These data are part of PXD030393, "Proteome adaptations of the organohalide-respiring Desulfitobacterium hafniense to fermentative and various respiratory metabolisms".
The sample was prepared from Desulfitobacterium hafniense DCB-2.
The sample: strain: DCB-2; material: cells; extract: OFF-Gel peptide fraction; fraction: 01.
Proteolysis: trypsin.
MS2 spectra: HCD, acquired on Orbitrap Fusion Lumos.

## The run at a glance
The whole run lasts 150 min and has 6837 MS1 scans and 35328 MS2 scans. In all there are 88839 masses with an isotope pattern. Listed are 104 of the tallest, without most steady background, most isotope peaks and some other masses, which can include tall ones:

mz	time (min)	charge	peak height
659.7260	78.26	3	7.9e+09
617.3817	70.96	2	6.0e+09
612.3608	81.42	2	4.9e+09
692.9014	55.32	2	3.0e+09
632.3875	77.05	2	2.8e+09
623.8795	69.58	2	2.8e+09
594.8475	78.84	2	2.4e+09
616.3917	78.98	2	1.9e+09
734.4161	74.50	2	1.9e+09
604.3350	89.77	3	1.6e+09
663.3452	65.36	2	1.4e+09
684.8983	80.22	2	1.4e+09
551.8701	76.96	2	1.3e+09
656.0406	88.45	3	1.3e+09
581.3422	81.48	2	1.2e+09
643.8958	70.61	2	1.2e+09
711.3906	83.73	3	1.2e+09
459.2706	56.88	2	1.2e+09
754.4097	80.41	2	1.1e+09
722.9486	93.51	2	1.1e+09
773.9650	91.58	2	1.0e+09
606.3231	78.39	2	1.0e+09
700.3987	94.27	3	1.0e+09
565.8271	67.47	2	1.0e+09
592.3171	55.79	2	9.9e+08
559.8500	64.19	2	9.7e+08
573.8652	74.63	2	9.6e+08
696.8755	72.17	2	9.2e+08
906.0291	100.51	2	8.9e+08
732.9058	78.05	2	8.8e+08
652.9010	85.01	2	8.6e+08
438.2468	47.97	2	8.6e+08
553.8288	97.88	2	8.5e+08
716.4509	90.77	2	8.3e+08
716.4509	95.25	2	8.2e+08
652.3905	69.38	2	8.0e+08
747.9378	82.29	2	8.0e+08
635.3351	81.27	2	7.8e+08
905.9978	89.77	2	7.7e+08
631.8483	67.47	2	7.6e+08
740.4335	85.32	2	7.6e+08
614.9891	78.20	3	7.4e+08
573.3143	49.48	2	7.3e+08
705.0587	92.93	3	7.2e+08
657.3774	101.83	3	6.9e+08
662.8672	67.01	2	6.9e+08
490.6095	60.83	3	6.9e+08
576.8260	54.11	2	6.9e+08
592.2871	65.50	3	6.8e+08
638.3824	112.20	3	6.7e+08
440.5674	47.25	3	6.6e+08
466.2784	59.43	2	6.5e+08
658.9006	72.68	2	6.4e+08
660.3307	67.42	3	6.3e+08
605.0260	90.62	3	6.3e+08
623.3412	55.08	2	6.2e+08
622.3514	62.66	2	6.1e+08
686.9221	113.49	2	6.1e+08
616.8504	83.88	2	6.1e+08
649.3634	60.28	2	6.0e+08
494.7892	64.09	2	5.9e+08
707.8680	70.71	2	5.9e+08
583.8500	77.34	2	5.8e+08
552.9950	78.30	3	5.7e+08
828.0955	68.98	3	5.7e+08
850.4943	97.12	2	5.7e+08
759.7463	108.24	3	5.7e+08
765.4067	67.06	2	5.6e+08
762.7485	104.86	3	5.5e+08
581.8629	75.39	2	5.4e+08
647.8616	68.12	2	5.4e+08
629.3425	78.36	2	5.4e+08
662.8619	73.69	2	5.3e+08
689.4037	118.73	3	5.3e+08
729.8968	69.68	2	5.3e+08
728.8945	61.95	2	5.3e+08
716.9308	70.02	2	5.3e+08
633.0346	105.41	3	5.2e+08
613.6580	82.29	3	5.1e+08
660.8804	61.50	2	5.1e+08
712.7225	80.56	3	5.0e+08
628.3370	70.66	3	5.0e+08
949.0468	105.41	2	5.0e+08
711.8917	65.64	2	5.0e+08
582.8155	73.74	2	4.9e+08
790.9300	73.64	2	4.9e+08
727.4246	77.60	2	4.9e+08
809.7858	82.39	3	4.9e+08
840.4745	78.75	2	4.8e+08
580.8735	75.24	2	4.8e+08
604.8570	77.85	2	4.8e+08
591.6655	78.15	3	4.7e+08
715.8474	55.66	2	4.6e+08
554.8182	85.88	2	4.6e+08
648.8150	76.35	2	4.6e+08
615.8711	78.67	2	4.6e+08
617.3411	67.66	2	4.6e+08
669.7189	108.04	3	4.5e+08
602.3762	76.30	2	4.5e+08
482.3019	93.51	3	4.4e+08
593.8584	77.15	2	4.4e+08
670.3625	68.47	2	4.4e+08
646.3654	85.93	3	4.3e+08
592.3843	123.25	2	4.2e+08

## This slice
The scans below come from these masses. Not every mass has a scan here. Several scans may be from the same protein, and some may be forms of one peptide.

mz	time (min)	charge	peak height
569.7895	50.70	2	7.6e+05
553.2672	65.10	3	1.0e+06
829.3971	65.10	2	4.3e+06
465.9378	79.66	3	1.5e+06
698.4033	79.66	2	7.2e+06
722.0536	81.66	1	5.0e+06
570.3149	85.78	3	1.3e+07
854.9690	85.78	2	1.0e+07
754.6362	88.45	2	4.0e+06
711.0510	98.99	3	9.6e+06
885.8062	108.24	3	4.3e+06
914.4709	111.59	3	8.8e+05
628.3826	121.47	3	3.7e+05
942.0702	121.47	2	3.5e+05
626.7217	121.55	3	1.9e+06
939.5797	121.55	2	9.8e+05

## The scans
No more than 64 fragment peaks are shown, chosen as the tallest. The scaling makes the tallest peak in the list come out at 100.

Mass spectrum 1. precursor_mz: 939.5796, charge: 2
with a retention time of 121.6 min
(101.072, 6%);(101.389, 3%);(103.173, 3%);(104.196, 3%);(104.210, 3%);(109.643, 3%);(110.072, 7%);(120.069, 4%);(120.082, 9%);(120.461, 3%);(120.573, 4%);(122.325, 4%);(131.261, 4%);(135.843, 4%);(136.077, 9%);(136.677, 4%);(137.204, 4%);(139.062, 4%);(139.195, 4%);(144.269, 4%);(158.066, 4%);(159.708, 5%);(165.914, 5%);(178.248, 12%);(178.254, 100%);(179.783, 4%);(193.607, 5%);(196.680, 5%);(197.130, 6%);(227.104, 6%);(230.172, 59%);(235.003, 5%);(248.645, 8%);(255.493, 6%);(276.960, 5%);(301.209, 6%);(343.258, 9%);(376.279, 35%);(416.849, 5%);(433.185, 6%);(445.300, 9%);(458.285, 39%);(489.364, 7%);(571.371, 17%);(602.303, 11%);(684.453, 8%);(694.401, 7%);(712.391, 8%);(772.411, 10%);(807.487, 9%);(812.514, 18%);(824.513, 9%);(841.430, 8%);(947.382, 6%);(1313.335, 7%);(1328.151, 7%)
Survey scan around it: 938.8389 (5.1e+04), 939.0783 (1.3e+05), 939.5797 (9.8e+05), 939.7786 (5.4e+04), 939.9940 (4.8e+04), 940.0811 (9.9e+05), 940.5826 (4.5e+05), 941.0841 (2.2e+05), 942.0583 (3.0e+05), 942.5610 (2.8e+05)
Peak assignments: 376.28 [y1 +K[TMT6plex]]; 489.36 [y2 +L]; 824.51 [y5 +TAY]; 343.26 [b1 +[TMT6plex]-I]; 458.29 [b2 +D]; 571.37 [b3 +I]; 684.45 [b4 +L]; 812.51 [b5 +Q]; 807.49 [y5-NH3]; 101.07 [immonium Q]; 136.08 [immonium Y]; 230.17 [intact tag]
Matches: {"[TMT6plex]-IDILQIETAYLK[TMT6plex]": "very strong, 99%"}
Protein: Uncharacterized protein (Dhaf_3732, B8FRI8)

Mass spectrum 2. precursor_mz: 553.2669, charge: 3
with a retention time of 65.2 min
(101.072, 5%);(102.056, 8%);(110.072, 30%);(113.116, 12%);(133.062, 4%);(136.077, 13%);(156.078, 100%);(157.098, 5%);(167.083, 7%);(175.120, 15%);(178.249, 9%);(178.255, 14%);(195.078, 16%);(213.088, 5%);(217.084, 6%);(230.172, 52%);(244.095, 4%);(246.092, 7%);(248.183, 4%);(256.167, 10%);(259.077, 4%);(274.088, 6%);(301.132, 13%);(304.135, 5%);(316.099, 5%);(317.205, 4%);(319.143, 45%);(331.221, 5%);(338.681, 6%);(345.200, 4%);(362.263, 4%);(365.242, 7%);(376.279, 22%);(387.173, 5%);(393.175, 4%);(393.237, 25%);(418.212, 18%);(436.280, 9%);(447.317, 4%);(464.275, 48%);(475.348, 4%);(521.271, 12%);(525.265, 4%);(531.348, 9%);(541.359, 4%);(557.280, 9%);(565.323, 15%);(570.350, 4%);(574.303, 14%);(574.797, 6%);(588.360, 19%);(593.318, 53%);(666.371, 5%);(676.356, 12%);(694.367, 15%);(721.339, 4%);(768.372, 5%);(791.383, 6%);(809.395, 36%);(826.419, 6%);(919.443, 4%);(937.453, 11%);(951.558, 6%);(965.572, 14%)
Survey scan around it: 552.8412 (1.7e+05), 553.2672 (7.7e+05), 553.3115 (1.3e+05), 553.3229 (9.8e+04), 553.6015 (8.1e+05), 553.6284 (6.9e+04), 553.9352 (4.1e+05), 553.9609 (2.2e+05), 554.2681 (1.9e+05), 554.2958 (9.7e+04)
Peak assignments: 156.08 [y1 +H]; 319.14 [y2 +Y]; 418.21 [y3 +V]; 574.30 [y5 +GV]; 721.34 [y6 +M[Oxidation]]; 393.24 [b1 +[TMT6plex]-Y]; 464.28 [b2 +A]; 593.32 [b3 +E]; 694.37 [b4 +T]; 809.40 [b5 +D]; 937.45 [b6 +Q]; 301.13 [y2-H2O]; 676.36 [b4-H2O]; 791.38 [b5-H2O]; 919.44 [b6-H2O]; 365.24 [a1]; 436.28 [a2]; 565.32 [a3]; 666.37 [a4]; 157.10 [internal-GV]; 217.08 [internal-TD]; 244.10 [internal-DQ]; 256.17 [internal-GVV]; 304.14 [internal-M[Oxidation]GV]; 101.07 [immonium Q]; 102.06 [immonium E]; 110.07 [immonium H]; 136.08 [immonium Y]; 230.17 [intact tag]
Matches: {"[TMT6plex]-YAETDQM[Oxidation]GVVYH": "very strong, 99%"}
Protein: Thioesterase superfamily protein (Dhaf_2748, B8FWG2)

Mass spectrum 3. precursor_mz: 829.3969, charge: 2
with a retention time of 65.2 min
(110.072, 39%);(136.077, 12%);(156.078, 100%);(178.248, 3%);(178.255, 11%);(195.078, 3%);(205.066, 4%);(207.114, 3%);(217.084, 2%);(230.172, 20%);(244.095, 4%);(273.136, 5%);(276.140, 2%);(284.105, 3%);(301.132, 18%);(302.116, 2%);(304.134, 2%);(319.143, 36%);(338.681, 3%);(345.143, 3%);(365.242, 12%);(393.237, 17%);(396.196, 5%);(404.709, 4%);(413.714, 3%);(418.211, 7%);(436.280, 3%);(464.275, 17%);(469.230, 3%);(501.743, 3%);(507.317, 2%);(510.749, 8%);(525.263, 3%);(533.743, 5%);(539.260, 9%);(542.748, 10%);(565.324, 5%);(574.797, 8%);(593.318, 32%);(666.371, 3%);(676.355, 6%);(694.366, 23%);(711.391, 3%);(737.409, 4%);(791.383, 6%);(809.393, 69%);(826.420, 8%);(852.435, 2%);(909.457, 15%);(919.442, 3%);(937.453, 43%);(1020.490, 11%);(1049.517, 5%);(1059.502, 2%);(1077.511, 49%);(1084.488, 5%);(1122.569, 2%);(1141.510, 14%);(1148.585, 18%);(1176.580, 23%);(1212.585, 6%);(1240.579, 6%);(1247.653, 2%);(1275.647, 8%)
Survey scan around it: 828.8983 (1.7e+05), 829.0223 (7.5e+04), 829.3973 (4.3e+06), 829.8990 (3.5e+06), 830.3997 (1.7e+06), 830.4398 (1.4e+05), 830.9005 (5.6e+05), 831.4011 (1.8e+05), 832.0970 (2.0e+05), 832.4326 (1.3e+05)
Same neutral mass as scan 2, at another charge and at about the same time. Shared peaks include scan 2's b2, b3, b4, b5, b6, y1, y2 and y3.
Peak assignments: 156.08 [y1 +H]; 319.14 [y2 +Y]; 418.21 [y3 +V]; 393.24 [b1 +[TMT6plex]-Y]; 464.28 [b2 +A]; 593.32 [b3 +E]; 694.37 [b4 +T]; 809.39 [b5 +D]; 937.45 [b6 +Q]; 1084.49 [b7 +M[Oxidation]]; 1141.51 [b8 +G]; 1240.58 [b9 +V]; 301.13 [y2-H2O]; 676.36 [b4-H2O]; 791.38 [b5-H2O]; 919.44 [b6-H2O]; 1020.49 [b7-CH4SO]; 1077.51 [b8-CH4SO]; 1176.58 [b9-CH4SO]; 1275.65 [b10-CH4SO]; 365.24 [a1]; 436.28 [a2]; 565.32 [a3]; 666.37 [a4]; 909.46 [a6]; 1212.59 [a9]; 205.07 [internal-M[Oxidation]G]; 217.08 [internal-TD]; 244.10 [internal-DQ]; 304.13 [internal-M[Oxidation]GV]; 345.14 [internal-TDQ]; 110.07 [immonium H]; 136.08 [immonium Y]; 230.17 [intact tag]
Matches: {"[TMT6plex]-YAETDQM[Oxidation]GVVYH": "very strong, 99%"}
Protein: Thioesterase superfamily protein (Dhaf_2748, B8FWG2)

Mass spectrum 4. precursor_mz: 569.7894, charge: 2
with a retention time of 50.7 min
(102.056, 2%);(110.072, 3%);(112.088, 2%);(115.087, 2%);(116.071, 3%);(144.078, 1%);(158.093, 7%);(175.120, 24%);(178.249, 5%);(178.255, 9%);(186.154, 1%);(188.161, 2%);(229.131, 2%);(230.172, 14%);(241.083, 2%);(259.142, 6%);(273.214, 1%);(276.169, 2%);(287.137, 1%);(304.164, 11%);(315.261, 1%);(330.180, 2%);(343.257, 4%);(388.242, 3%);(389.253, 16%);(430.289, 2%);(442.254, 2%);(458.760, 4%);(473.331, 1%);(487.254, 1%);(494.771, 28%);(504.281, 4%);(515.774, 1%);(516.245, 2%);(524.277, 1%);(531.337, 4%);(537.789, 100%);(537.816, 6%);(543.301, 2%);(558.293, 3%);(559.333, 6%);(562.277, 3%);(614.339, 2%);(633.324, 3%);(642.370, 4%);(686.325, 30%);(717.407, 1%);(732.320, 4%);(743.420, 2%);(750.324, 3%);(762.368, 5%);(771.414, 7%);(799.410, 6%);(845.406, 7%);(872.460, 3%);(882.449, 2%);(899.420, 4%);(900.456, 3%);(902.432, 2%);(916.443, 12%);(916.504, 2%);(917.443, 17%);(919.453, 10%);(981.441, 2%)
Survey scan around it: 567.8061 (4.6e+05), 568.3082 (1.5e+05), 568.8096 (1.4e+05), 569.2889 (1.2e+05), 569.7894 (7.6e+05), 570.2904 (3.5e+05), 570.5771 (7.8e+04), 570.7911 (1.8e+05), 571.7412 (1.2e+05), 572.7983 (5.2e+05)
Peak assignments: 175.12 [y1 +R]; 276.17 [y2 +T]; 389.25 [y3 +L]; 504.28 [y4 +D]; 633.32 [y5 +E]; 762.37 [y6 +E]; 750.32 [b4]; 158.09 [y1-NH3]; 259.14 [y2-NH3]; 487.25 [y4-NH3]; 442.25 [b2-CH4SO]; 686.33 [b4-CH4SO]; 799.41 [b5-CH4SO]; 900.46 [b6-CH4SO]; 537.79 [precursor-CH4SO²⁺]; 102.06 [immonium E]; 112.09 [immonium R-NH3]; 230.17 [intact tag]
Matches: {"[TMT6plex]-M[Oxidation]EEDLTR": "very strong, 99%"}
Protein: Uncharacterized protein (Dhaf_3732, B8FRI8)

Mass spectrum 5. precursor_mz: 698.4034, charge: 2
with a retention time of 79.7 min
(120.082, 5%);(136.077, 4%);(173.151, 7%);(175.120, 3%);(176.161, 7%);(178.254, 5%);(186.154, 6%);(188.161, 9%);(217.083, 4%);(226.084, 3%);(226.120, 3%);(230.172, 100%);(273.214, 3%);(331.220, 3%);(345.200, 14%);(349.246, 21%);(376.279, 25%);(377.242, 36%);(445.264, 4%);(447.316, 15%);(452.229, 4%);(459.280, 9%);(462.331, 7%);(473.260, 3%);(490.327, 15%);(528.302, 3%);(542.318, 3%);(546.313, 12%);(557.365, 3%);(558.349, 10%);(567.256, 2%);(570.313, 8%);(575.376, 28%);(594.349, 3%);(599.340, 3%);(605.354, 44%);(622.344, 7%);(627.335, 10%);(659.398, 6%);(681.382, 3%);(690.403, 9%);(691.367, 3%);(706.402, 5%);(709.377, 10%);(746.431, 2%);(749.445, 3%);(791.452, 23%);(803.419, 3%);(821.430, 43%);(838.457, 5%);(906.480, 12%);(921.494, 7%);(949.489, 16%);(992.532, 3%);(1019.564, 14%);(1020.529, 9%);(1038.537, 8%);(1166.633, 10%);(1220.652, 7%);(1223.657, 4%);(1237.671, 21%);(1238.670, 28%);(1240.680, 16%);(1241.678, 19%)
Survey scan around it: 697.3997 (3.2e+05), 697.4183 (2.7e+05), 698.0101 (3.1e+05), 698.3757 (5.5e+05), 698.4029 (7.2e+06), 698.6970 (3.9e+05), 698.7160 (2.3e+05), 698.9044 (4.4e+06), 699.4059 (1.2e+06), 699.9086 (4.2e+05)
Peak assignments: 376.28 [y1 +K[TMT6plex]]; 447.32 [y2 +A]; 575.38 [y3 +Q]; 690.40 [y4 +D]; 791.45 [y5 +T]; 906.48 [y6 +D]; 1019.56 [y7 +L]; 377.24 [b1 +[TMT6plex]-F]; 490.33 [b2 +L]; 605.35 [b3 +D]; 706.40 [b4 +T]; 821.43 [b5 +D]; 949.49 [b6 +Q]; 1020.53 [b7 +A]; 557.37 [y3-H2O]; 558.35 [y3-NH3]; 803.42 [b5-H2O]; 349.25 [a1]; 462.33 [a2]; 921.49 [a6]; 992.53 [a7]; 217.08 [internal-DT]; 120.08 [immonium F]; 230.17 [intact tag]
Matches: {"[TMT6plex]-FLDTDQAK[TMT6plex]": "very strong, 99%"}
Protein: Molybdenum ABC transporter, periplasmic molybdate-binding protein (Dhaf_2226, B8FSP8)

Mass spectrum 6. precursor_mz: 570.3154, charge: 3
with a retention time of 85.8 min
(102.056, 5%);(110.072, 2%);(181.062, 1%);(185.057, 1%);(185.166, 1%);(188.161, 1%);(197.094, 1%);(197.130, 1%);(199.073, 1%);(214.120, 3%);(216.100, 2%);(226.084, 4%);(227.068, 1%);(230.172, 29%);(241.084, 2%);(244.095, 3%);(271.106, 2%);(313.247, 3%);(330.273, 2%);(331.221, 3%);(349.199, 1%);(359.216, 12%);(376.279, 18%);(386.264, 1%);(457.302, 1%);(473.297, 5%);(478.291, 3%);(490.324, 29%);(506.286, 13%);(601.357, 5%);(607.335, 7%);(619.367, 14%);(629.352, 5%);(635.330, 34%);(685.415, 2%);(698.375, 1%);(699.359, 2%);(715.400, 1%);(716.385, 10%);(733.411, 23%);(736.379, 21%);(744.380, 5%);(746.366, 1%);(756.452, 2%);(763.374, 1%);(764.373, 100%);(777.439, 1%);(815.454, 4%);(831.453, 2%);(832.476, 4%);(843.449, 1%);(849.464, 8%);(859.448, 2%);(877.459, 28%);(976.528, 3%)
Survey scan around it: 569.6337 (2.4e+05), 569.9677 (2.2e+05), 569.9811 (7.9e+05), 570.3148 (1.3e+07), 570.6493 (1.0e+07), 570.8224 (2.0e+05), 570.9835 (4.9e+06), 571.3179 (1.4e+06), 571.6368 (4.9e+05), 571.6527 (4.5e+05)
Peak assignments: 376.28 [y1 +K[TMT6plex]]; 490.32 [y2 +N]; 619.37 [y3 +E]; 733.41 [y4 +N]; 832.48 [y5 +V]; 359.22 [b1 +[TMT6plex]-E]; 506.29 [b2 +F]; 635.33 [b3 +E]; 764.37 [b4 +E]; 877.46 [b5 +I]; 976.53 [b6 +V]; 473.30 [y2-NH3]; 601.36 [y3-H2O]; 715.40 [y4-H2O]; 716.39 [y4-NH3]; 815.45 [y5-NH3]; 746.37 [b4-H2O]; 859.45 [b5-H2O]; 331.22 [a1]; 478.29 [a2]; 607.34 [a3]; 736.38 [a4]; 849.46 [a5]; 214.12 [internal-VN]; 216.10 [internal-NE-CO]; 226.08 [internal-NE-H2O]; 244.10 [internal-NE]; 102.06 [immonium E]; 230.17 [intact tag]
Matches: {"[TMT6plex]-EFEEIVNENK[TMT6plex]": "very strong, 99%"}
Protein: Thioesterase superfamily protein (Dhaf_2748, B8FWG2)

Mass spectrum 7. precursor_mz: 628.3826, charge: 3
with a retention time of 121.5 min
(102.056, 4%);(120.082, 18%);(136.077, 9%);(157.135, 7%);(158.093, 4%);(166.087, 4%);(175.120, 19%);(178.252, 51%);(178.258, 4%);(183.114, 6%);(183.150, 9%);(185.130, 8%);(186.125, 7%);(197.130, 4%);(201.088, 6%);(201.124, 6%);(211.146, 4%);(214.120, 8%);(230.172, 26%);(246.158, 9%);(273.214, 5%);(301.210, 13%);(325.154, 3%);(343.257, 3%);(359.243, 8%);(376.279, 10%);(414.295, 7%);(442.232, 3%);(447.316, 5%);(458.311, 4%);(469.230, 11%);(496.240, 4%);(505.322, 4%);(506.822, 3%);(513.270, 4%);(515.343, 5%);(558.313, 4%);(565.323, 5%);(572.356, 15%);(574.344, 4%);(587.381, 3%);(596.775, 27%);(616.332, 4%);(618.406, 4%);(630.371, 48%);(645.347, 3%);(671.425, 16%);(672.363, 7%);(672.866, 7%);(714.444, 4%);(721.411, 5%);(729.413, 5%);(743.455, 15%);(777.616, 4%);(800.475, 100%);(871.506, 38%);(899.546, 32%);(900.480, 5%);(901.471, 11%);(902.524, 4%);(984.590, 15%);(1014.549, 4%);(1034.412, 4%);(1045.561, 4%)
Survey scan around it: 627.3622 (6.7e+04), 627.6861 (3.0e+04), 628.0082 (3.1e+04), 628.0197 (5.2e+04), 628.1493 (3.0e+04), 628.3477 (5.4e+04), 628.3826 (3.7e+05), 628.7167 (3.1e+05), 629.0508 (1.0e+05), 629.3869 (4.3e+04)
Peak assignments: 175.12 [y1 +R]; 246.16 [y2 +A]; 359.24 [y3 +I]; 458.31 [y4 +V]; 572.36 [y5 +N]; 671.43 [y6 +V]; 871.51 [y8 +AE]; 984.59 [y9 +L]; 301.21 [b1 +[TMT6plex]-A]; 414.30 [b2 +L]; 515.34 [b3 +T]; 630.37 [b4 +D]; 743.46 [b5 +L]; 800.48 [b6 +G]; 899.55 [b7 +V]; 158.09 [y1-NH3]; 273.21 [a1]; 157.14 [internal-LA-CO]; 185.13 [internal-LA]; 186.13 [internal-VN-CO]; 201.09 [internal-AE]; 214.12 [internal-VN]; 442.23 [internal-EVNV]; 102.06 [immonium E]; 230.17 [intact tag]
Matches: {"[TMT6plex]-ALTDLGVLAEVNVIAR": "very strong, 99%"}
Protein: Molybdenum ABC transporter, periplasmic molybdate-binding protein (Dhaf_2226, B8FSP8)

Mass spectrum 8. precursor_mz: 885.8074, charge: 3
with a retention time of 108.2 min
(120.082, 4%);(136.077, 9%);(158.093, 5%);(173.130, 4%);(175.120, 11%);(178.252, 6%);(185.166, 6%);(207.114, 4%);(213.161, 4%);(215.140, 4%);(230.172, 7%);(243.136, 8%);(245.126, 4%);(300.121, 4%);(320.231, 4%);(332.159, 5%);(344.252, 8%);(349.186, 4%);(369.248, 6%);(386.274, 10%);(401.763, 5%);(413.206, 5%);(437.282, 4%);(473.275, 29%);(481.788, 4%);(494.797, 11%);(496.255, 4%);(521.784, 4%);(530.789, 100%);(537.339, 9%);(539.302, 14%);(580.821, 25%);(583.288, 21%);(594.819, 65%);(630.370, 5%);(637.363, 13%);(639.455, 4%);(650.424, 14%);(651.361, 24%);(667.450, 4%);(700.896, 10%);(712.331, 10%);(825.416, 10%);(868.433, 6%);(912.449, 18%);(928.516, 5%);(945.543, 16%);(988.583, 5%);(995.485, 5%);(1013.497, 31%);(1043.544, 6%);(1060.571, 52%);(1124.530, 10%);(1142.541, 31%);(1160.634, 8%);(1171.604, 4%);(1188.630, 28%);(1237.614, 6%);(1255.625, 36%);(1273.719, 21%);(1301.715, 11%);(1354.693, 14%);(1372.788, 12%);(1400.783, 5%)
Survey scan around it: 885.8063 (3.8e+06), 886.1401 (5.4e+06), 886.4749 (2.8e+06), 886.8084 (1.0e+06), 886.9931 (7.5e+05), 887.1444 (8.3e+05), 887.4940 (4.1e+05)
Peak assignments: 175.12 [y1 +R]; 349.19 [y3 +SS]; 496.26 [y4 +F]; 583.29 [y5 +S]; 712.33 [y6 +E]; 825.42 [y7 +L]; 912.45 [y8 +S]; 1013.50 [y9 +T]; 1142.54 [y10 +E]; 1255.63 [y11 +I]; 1354.69 [y12 +V]; 386.27 [b1 +[TMT6plex]-R]; 667.45 [b4 +PAL]; 945.54 [b6 +YD]; 473.28 [b6²⁺]; 1060.57 [b7 +D]; 530.79 [b7²⁺]; 1188.63 [b8 +Q]; 594.82 [b8²⁺]; 1301.72 [b9 +L]; 651.36 [b9²⁺]; 1400.78 [b10 +V]; 700.90 [b10²⁺]; 158.09 [y1-NH3]; 245.13 [y2-NH3]; 332.16 [y3-NH3]; 995.49 [y9-H2O]; 1124.53 [y10-H2O]; 1237.61 [y11-H2O]; 537.34 [b3-NH3]; 650.42 [b4-NH3]; 928.52 [b6-NH3]; 1043.54 [b7-NH3]; 521.78 [b7-H2O²⁺]; 1171.60 [b8-NH3]; 639.46 [a4]; 1160.63 [a8]; 1273.72 [a9]; 1372.79 [a10]; 185.17 [internal-LV-CO]; 213.16 [internal-LV]; 215.14 [internal-IE-CO]; 243.14 [internal-IE]; 120.08 [immonium F]; 136.08 [immonium Y]; 230.17 [intact tag]
Matches: {"[TMT6plex]-RPALYDDQLVIETSLESFSSR": "very strong, 99%"}
Protein: Thioesterase superfamily protein (Dhaf_2748, B8FWG2)

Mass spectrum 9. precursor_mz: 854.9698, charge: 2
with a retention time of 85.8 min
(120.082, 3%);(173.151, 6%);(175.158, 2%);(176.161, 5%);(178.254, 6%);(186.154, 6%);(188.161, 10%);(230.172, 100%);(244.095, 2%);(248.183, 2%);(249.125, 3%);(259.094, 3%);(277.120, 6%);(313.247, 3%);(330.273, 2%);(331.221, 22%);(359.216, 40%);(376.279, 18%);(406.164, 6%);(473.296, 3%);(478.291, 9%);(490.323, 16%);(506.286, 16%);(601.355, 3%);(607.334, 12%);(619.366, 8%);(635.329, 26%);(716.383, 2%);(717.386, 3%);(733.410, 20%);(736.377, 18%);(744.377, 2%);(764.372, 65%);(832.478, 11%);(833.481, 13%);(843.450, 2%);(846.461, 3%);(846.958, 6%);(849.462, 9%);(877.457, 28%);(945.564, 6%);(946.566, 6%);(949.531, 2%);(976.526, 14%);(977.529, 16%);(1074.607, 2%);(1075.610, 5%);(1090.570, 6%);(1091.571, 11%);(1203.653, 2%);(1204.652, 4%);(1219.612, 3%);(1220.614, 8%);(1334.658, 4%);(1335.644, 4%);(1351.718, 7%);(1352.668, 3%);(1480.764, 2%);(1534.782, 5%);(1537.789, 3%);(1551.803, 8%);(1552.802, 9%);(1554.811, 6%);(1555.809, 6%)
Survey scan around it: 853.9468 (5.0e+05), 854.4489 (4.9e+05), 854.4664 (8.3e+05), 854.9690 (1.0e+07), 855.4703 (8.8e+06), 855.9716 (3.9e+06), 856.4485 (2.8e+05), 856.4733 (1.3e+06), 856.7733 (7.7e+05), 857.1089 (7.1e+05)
The same neutral mass as scan 6, in a different charge state and at about the same time. Shared peaks include scan 6's b4, b5, b6, y1, y2, y3, y4 and y5.
Peak assignments: 376.28 [y1 +K[TMT6plex]]; 490.32 [y2 +N]; 619.37 [y3 +E]; 733.41 [y4 +N]; 832.48 [y5 +V]; 945.56 [y6 +I]; 1074.61 [y7 +E]; 1203.65 [y8 +E]; 359.22 [b1 +[TMT6plex]-E]; 506.29 [b2 +F]; 635.33 [b3 +E]; 764.37 [b4 +E]; 877.46 [b5 +I]; 976.53 [b6 +V]; 1090.57 [b7 +N]; 1219.61 [b8 +E]; 473.30 [y2-NH3]; 601.36 [y3-H2O]; 716.38 [y4-NH3]; 331.22 [a1]; 478.29 [a2]; 607.33 [a3]; 736.38 [a4]; 849.46 [a5]; 846.46 [precursor-NH3²⁺]; 244.10 [internal-NE]; 249.13 [internal-FE-CO]; 259.09 [internal-EE]; 277.12 [internal-FE]; 406.16 [internal-FEE]; 120.08 [immonium F]; 230.17 [intact tag]; 846.96 [precursor-NH3²⁺ 13C]; 946.57 [y6 13C]; 977.53 [b6 13C]
Matches: {"[TMT6plex]-EFEEIVNENK[TMT6plex]": "very strong, 99%"}
Protein: Thioesterase superfamily protein (Dhaf_2748, B8FWG2)

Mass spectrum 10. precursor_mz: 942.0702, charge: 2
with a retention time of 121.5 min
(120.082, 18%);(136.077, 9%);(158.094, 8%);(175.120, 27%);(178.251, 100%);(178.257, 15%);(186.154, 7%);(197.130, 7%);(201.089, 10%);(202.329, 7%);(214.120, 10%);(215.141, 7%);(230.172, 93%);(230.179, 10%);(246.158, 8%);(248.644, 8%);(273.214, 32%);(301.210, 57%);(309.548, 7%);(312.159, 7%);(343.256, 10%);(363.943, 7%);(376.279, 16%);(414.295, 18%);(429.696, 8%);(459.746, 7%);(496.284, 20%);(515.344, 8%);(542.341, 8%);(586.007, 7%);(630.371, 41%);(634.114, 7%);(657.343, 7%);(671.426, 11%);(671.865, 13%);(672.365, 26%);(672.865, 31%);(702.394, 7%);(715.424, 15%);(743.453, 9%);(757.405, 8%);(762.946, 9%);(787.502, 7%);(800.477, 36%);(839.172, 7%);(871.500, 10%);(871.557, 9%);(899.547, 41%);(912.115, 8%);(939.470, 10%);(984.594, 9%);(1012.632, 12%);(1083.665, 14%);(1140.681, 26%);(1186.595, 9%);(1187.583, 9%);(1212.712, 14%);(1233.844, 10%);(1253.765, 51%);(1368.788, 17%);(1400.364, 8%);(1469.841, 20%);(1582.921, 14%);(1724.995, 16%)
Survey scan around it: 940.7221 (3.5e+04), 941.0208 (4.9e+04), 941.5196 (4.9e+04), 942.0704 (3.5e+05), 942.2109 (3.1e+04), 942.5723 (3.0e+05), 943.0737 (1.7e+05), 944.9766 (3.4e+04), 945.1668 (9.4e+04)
Same neutral mass as scan 7, at another charge and at about the same time. Shared peaks include that scan's b5, b6, b7, y1, y2, y6, y8 and y9.
Peak assignments: 175.12 [y1 +R]; 246.16 [y2 +A]; 671.43 [y6]; 871.50 [y8 +AE]; 984.59 [y9 +L]; 1140.68 [y11 +GV]; 1253.77 [y12 +L]; 1368.79 [y13 +D]; 1469.84 [y14 +T]; 1582.92 [y15 +L]; 301.21 [b1 +[TMT6plex]-A]; 414.30 [b2 +L]; 515.34 [b3 +T]; 630.37 [b4 +D]; 743.45 [b5 +L]; 800.48 [b6 +G]; 899.55 [b7 +V]; 1012.63 [b8 +L]; 1083.67 [b9 +A]; 1212.71 [b10 +E]; 158.09 [y1-NH3]; 273.21 [a1]; 871.56 [a7]; 197.13 [internal-LT-H2O]; 201.09 [internal-AE]; 214.12 [internal-VN]; 215.14 [internal-LT]; 230.17 [intact tag]
Matches: {"[TMT6plex]-ALTDLGVLAEVNVIAR": "very strong, 99%"}
Protein: Molybdenum ABC transporter, periplasmic molybdate-binding protein (Dhaf_2226, B8FSP8)

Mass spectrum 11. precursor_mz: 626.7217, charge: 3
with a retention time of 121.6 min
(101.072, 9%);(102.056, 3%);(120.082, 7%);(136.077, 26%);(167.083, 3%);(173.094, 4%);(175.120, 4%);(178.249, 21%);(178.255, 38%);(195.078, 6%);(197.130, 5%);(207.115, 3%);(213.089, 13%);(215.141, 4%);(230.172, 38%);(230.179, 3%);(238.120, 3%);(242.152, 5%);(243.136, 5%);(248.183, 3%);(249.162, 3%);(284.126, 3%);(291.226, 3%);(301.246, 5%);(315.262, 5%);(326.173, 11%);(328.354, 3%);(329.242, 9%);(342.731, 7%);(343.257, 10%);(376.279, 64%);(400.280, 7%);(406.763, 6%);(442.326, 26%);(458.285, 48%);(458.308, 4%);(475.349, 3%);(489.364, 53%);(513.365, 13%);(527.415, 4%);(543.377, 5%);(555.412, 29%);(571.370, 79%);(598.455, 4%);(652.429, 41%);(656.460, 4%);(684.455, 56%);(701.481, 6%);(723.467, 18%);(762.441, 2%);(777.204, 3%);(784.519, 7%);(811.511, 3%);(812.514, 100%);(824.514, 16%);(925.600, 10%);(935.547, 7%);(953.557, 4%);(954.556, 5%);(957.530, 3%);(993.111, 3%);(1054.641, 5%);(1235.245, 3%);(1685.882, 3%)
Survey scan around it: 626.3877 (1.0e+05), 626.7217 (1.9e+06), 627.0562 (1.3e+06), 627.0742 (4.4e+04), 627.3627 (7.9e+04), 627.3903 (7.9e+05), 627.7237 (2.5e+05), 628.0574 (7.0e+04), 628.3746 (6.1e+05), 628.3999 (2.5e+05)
The same neutral mass as scan 1, in a different charge state and at about the same time. The peaks in common include scan 1's b1, b2, b3, b4, b5, y1, y2 and y5.
Peak assignments: 376.28 [y1 +K[TMT6plex]]; 489.36 [y2 +L]; 652.43 [y3 +Y]; 723.47 [y4 +A]; 824.51 [y5 +T]; 953.56 [y6 +E]; 343.26 [b1 +[TMT6plex]-I]; 458.29 [b2 +D]; 571.37 [b3 +I]; 684.46 [b4 +L]; 812.51 [b5 +Q]; 925.60 [b6 +I]; 1054.64 [b7 +E]; 935.55 [y6-H2O]; 315.26 [a1]; 543.38 [a3]; 656.46 [a4]; 784.52 [a5]; 173.09 [internal-TA]; 215.14 [internal-IE-CO]; 242.15 [internal-LQ]; 243.14 [internal-IE]; 101.07 [immonium Q]; 102.06 [immonium E]; 136.08 [immonium Y]; 230.17 [intact tag]
Matches: {"[TMT6plex]-IDILQIETAYLK[TMT6plex]": "very strong, 99%"}
Protein: Uncharacterized protein (Dhaf_3732, B8FRI8)

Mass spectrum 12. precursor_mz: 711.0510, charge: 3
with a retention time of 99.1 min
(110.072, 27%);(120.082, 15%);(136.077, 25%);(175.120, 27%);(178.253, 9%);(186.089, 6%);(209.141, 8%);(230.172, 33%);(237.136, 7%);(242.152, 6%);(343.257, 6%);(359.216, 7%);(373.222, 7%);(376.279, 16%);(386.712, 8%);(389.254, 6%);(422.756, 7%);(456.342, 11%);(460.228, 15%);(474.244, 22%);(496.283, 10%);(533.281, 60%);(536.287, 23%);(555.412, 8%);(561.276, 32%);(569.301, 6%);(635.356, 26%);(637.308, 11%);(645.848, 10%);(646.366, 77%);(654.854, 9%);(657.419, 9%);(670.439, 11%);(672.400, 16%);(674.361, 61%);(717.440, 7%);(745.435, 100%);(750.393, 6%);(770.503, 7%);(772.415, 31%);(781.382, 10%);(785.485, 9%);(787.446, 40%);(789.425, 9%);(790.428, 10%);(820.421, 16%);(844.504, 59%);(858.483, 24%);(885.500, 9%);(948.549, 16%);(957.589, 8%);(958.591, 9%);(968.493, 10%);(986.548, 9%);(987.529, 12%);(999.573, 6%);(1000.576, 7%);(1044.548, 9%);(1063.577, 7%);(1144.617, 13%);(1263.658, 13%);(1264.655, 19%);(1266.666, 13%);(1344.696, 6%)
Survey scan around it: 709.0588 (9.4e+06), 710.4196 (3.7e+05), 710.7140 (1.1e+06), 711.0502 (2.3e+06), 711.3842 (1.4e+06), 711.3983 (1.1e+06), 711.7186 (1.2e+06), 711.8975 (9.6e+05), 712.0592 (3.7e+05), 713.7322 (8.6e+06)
Peak assignments: 175.12 [y1 +R]; 536.29 [y4 +FVD]; 635.36 [y5 +V]; 772.42 [y6 +H]; 386.71 [y6²⁺]; 885.50 [y7 +I]; 986.55 [y8 +T]; 1144.62 [y10 +GT]; 1344.70 [y12 +AE]; 460.23 [b2 +[TMT6plex]-DD]; 561.28 [b3 +T]; 674.36 [b4 +L]; 787.45 [b5 +L]; 858.48 [b6 +A]; 987.53 [b7 +E]; 1044.55 [b8 +G]; 789.43 [b13-H2O²⁺]; 533.28 [a3]; 646.37 [a4]; 209.14 [internal-HV-CO]; 237.14 [internal-HV]; 110.07 [immonium H]; 120.08 [immonium F]; 230.17 [intact tag]
Matches: {"[TMT6plex]-DDTLLAEGTTIHVFVDR": "very strong, 99%"}
Protein: Thioesterase superfamily protein (Dhaf_2748, B8FWG2)

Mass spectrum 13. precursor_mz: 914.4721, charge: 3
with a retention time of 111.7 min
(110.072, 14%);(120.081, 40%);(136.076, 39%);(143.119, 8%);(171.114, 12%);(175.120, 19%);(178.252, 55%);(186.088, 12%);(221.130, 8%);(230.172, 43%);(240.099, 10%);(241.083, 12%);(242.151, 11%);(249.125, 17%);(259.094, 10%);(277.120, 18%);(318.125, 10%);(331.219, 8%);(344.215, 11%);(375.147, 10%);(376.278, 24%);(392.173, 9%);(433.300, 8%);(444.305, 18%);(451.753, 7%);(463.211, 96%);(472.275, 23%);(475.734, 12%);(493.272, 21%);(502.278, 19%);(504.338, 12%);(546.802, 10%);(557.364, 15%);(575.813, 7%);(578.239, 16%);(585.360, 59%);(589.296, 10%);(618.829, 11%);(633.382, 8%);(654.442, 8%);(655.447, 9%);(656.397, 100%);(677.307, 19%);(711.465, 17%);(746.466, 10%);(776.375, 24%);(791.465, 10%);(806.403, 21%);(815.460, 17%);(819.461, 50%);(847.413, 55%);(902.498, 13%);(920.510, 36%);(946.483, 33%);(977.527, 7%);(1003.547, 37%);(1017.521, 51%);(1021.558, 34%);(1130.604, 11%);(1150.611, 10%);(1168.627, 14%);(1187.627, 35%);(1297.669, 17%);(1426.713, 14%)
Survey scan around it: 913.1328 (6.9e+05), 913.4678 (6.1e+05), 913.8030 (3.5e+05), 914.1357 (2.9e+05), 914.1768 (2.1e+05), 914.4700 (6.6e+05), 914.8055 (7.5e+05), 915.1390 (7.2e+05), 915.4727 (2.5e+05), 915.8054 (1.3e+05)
Peak assignments: 175.12 [y1 +R]; 392.17 [y3 +GC[Carbamidomethyl]]; 463.21 [y4 +A]; 578.24 [y5 +D]; 677.31 [y6 +V]; 776.38 [y7 +V]; 847.41 [y8 +A]; 946.48 [y9 +V]; 1017.52 [y10 +A]; 1130.60 [y11 +L]; 1187.63 [y12 +G]; 344.22 [b1 +[TMT6plex]-N]; 472.28 [b3 +AG]; 585.36 [b4 +L]; 656.40 [b5 +A]; 819.46 [b6 +Y]; 920.51 [b7 +T]; 1021.56 [b8 +T]; 1168.63 [b9 +F]; 1297.67 [b10 +E]; 1426.71 [b11 +E]; 318.13 [y2-NH3]; 375.15 [y3-NH3]; 902.50 [b7-H2O]; 1003.55 [b8-H2O]; 1150.61 [b9-H2O]; 557.36 [a4]; 791.47 [a6]; 143.12 [internal-GL-CO]; 171.11 [internal-GL]; 186.09 [internal-QG]; 221.13 [internal-TF-CO]; 241.08 [internal-EE-H2O]; 242.15 [internal-AGL]; 249.13 [internal-TF]; 259.09 [internal-EE]; 277.12 [internal-FE]; 120.08 [immonium F]; 136.08 [immonium Y]; 230.17 [intact tag]
Matches: {"[TMT6plex]-NAGLAYTTFEEQGLAVAVVDAGC[Carbamidomethyl]R": "very strong, 99%"}
Protein: Thioesterase superfamily protein (Dhaf_2748, B8FWG2)

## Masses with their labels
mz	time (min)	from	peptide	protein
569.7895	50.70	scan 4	[TMT6plex]-M[Oxidation]EEDLTR	Uncharacterized protein (B8FRI8)
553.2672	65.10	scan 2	[TMT6plex]-YAETDQM[Oxidation]GVVYH	Thioesterase superfamily protein (B8FWG2)
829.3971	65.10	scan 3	[TMT6plex]-YAETDQM[Oxidation]GVVYH	Thioesterase superfamily protein (B8FWG2)
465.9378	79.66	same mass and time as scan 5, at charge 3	[TMT6plex]-FLDTDQAK[TMT6plex]	Molybdenum ABC transporter, periplasmic molybdate-binding protein (B8FSP8)
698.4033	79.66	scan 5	[TMT6plex]-FLDTDQAK[TMT6plex]	Molybdenum ABC transporter, periplasmic molybdate-binding protein (B8FSP8)
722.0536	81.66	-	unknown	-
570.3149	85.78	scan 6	[TMT6plex]-EFEEIVNENK[TMT6plex]	Thioesterase superfamily protein (B8FWG2)
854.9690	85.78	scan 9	[TMT6plex]-EFEEIVNENK[TMT6plex]	Thioesterase superfamily protein (B8FWG2)
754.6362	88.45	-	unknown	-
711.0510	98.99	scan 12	[TMT6plex]-DDTLLAEGTTIHVFVDR	Thioesterase superfamily protein (B8FWG2)
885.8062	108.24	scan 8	[TMT6plex]-RPALYDDQLVIETSLESFSSR	Thioesterase superfamily protein (B8FWG2)
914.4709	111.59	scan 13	[TMT6plex]-NAGLAYTTFEEQGLAVAVVDAGC[Carbamidomethyl]R	Thioesterase superfamily protein (B8FWG2)
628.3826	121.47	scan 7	[TMT6plex]-ALTDLGVLAEVNVIAR	Molybdenum ABC transporter, periplasmic molybdate-binding protein (B8FSP8)
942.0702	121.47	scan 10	[TMT6plex]-ALTDLGVLAEVNVIAR	Molybdenum ABC transporter, periplasmic molybdate-binding protein (B8FSP8)
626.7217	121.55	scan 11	[TMT6plex]-IDILQIETAYLK[TMT6plex]	Uncharacterized protein (B8FRI8)
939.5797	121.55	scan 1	[TMT6plex]-IDILQIETAYLK[TMT6plex]	Uncharacterized protein (B8FRI8)

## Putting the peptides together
- Scans 1, 4 and 11: 2 peptides of Uncharacterized protein (Dhaf_3732, B8FRI8). These scans cover residues 190-196 and 226-237 of its 240 residues.
- Scans 2, 3, 6, 8, 9, 12 and 13: 5 peptides of Thioesterase superfamily protein (Dhaf_2748, B8FWG2). These scans cover residues 13-24, 41-64, 67-87, 98-114 and 129-138 of its 149 residues.
- Scans 5, 7 and 10: 2 peptides of Molybdenum ABC transporter, periplasmic molybdate-binding protein (Dhaf_2226, B8FSP8). These scans cover residues 165-180 and 246-253 of its 265 residues.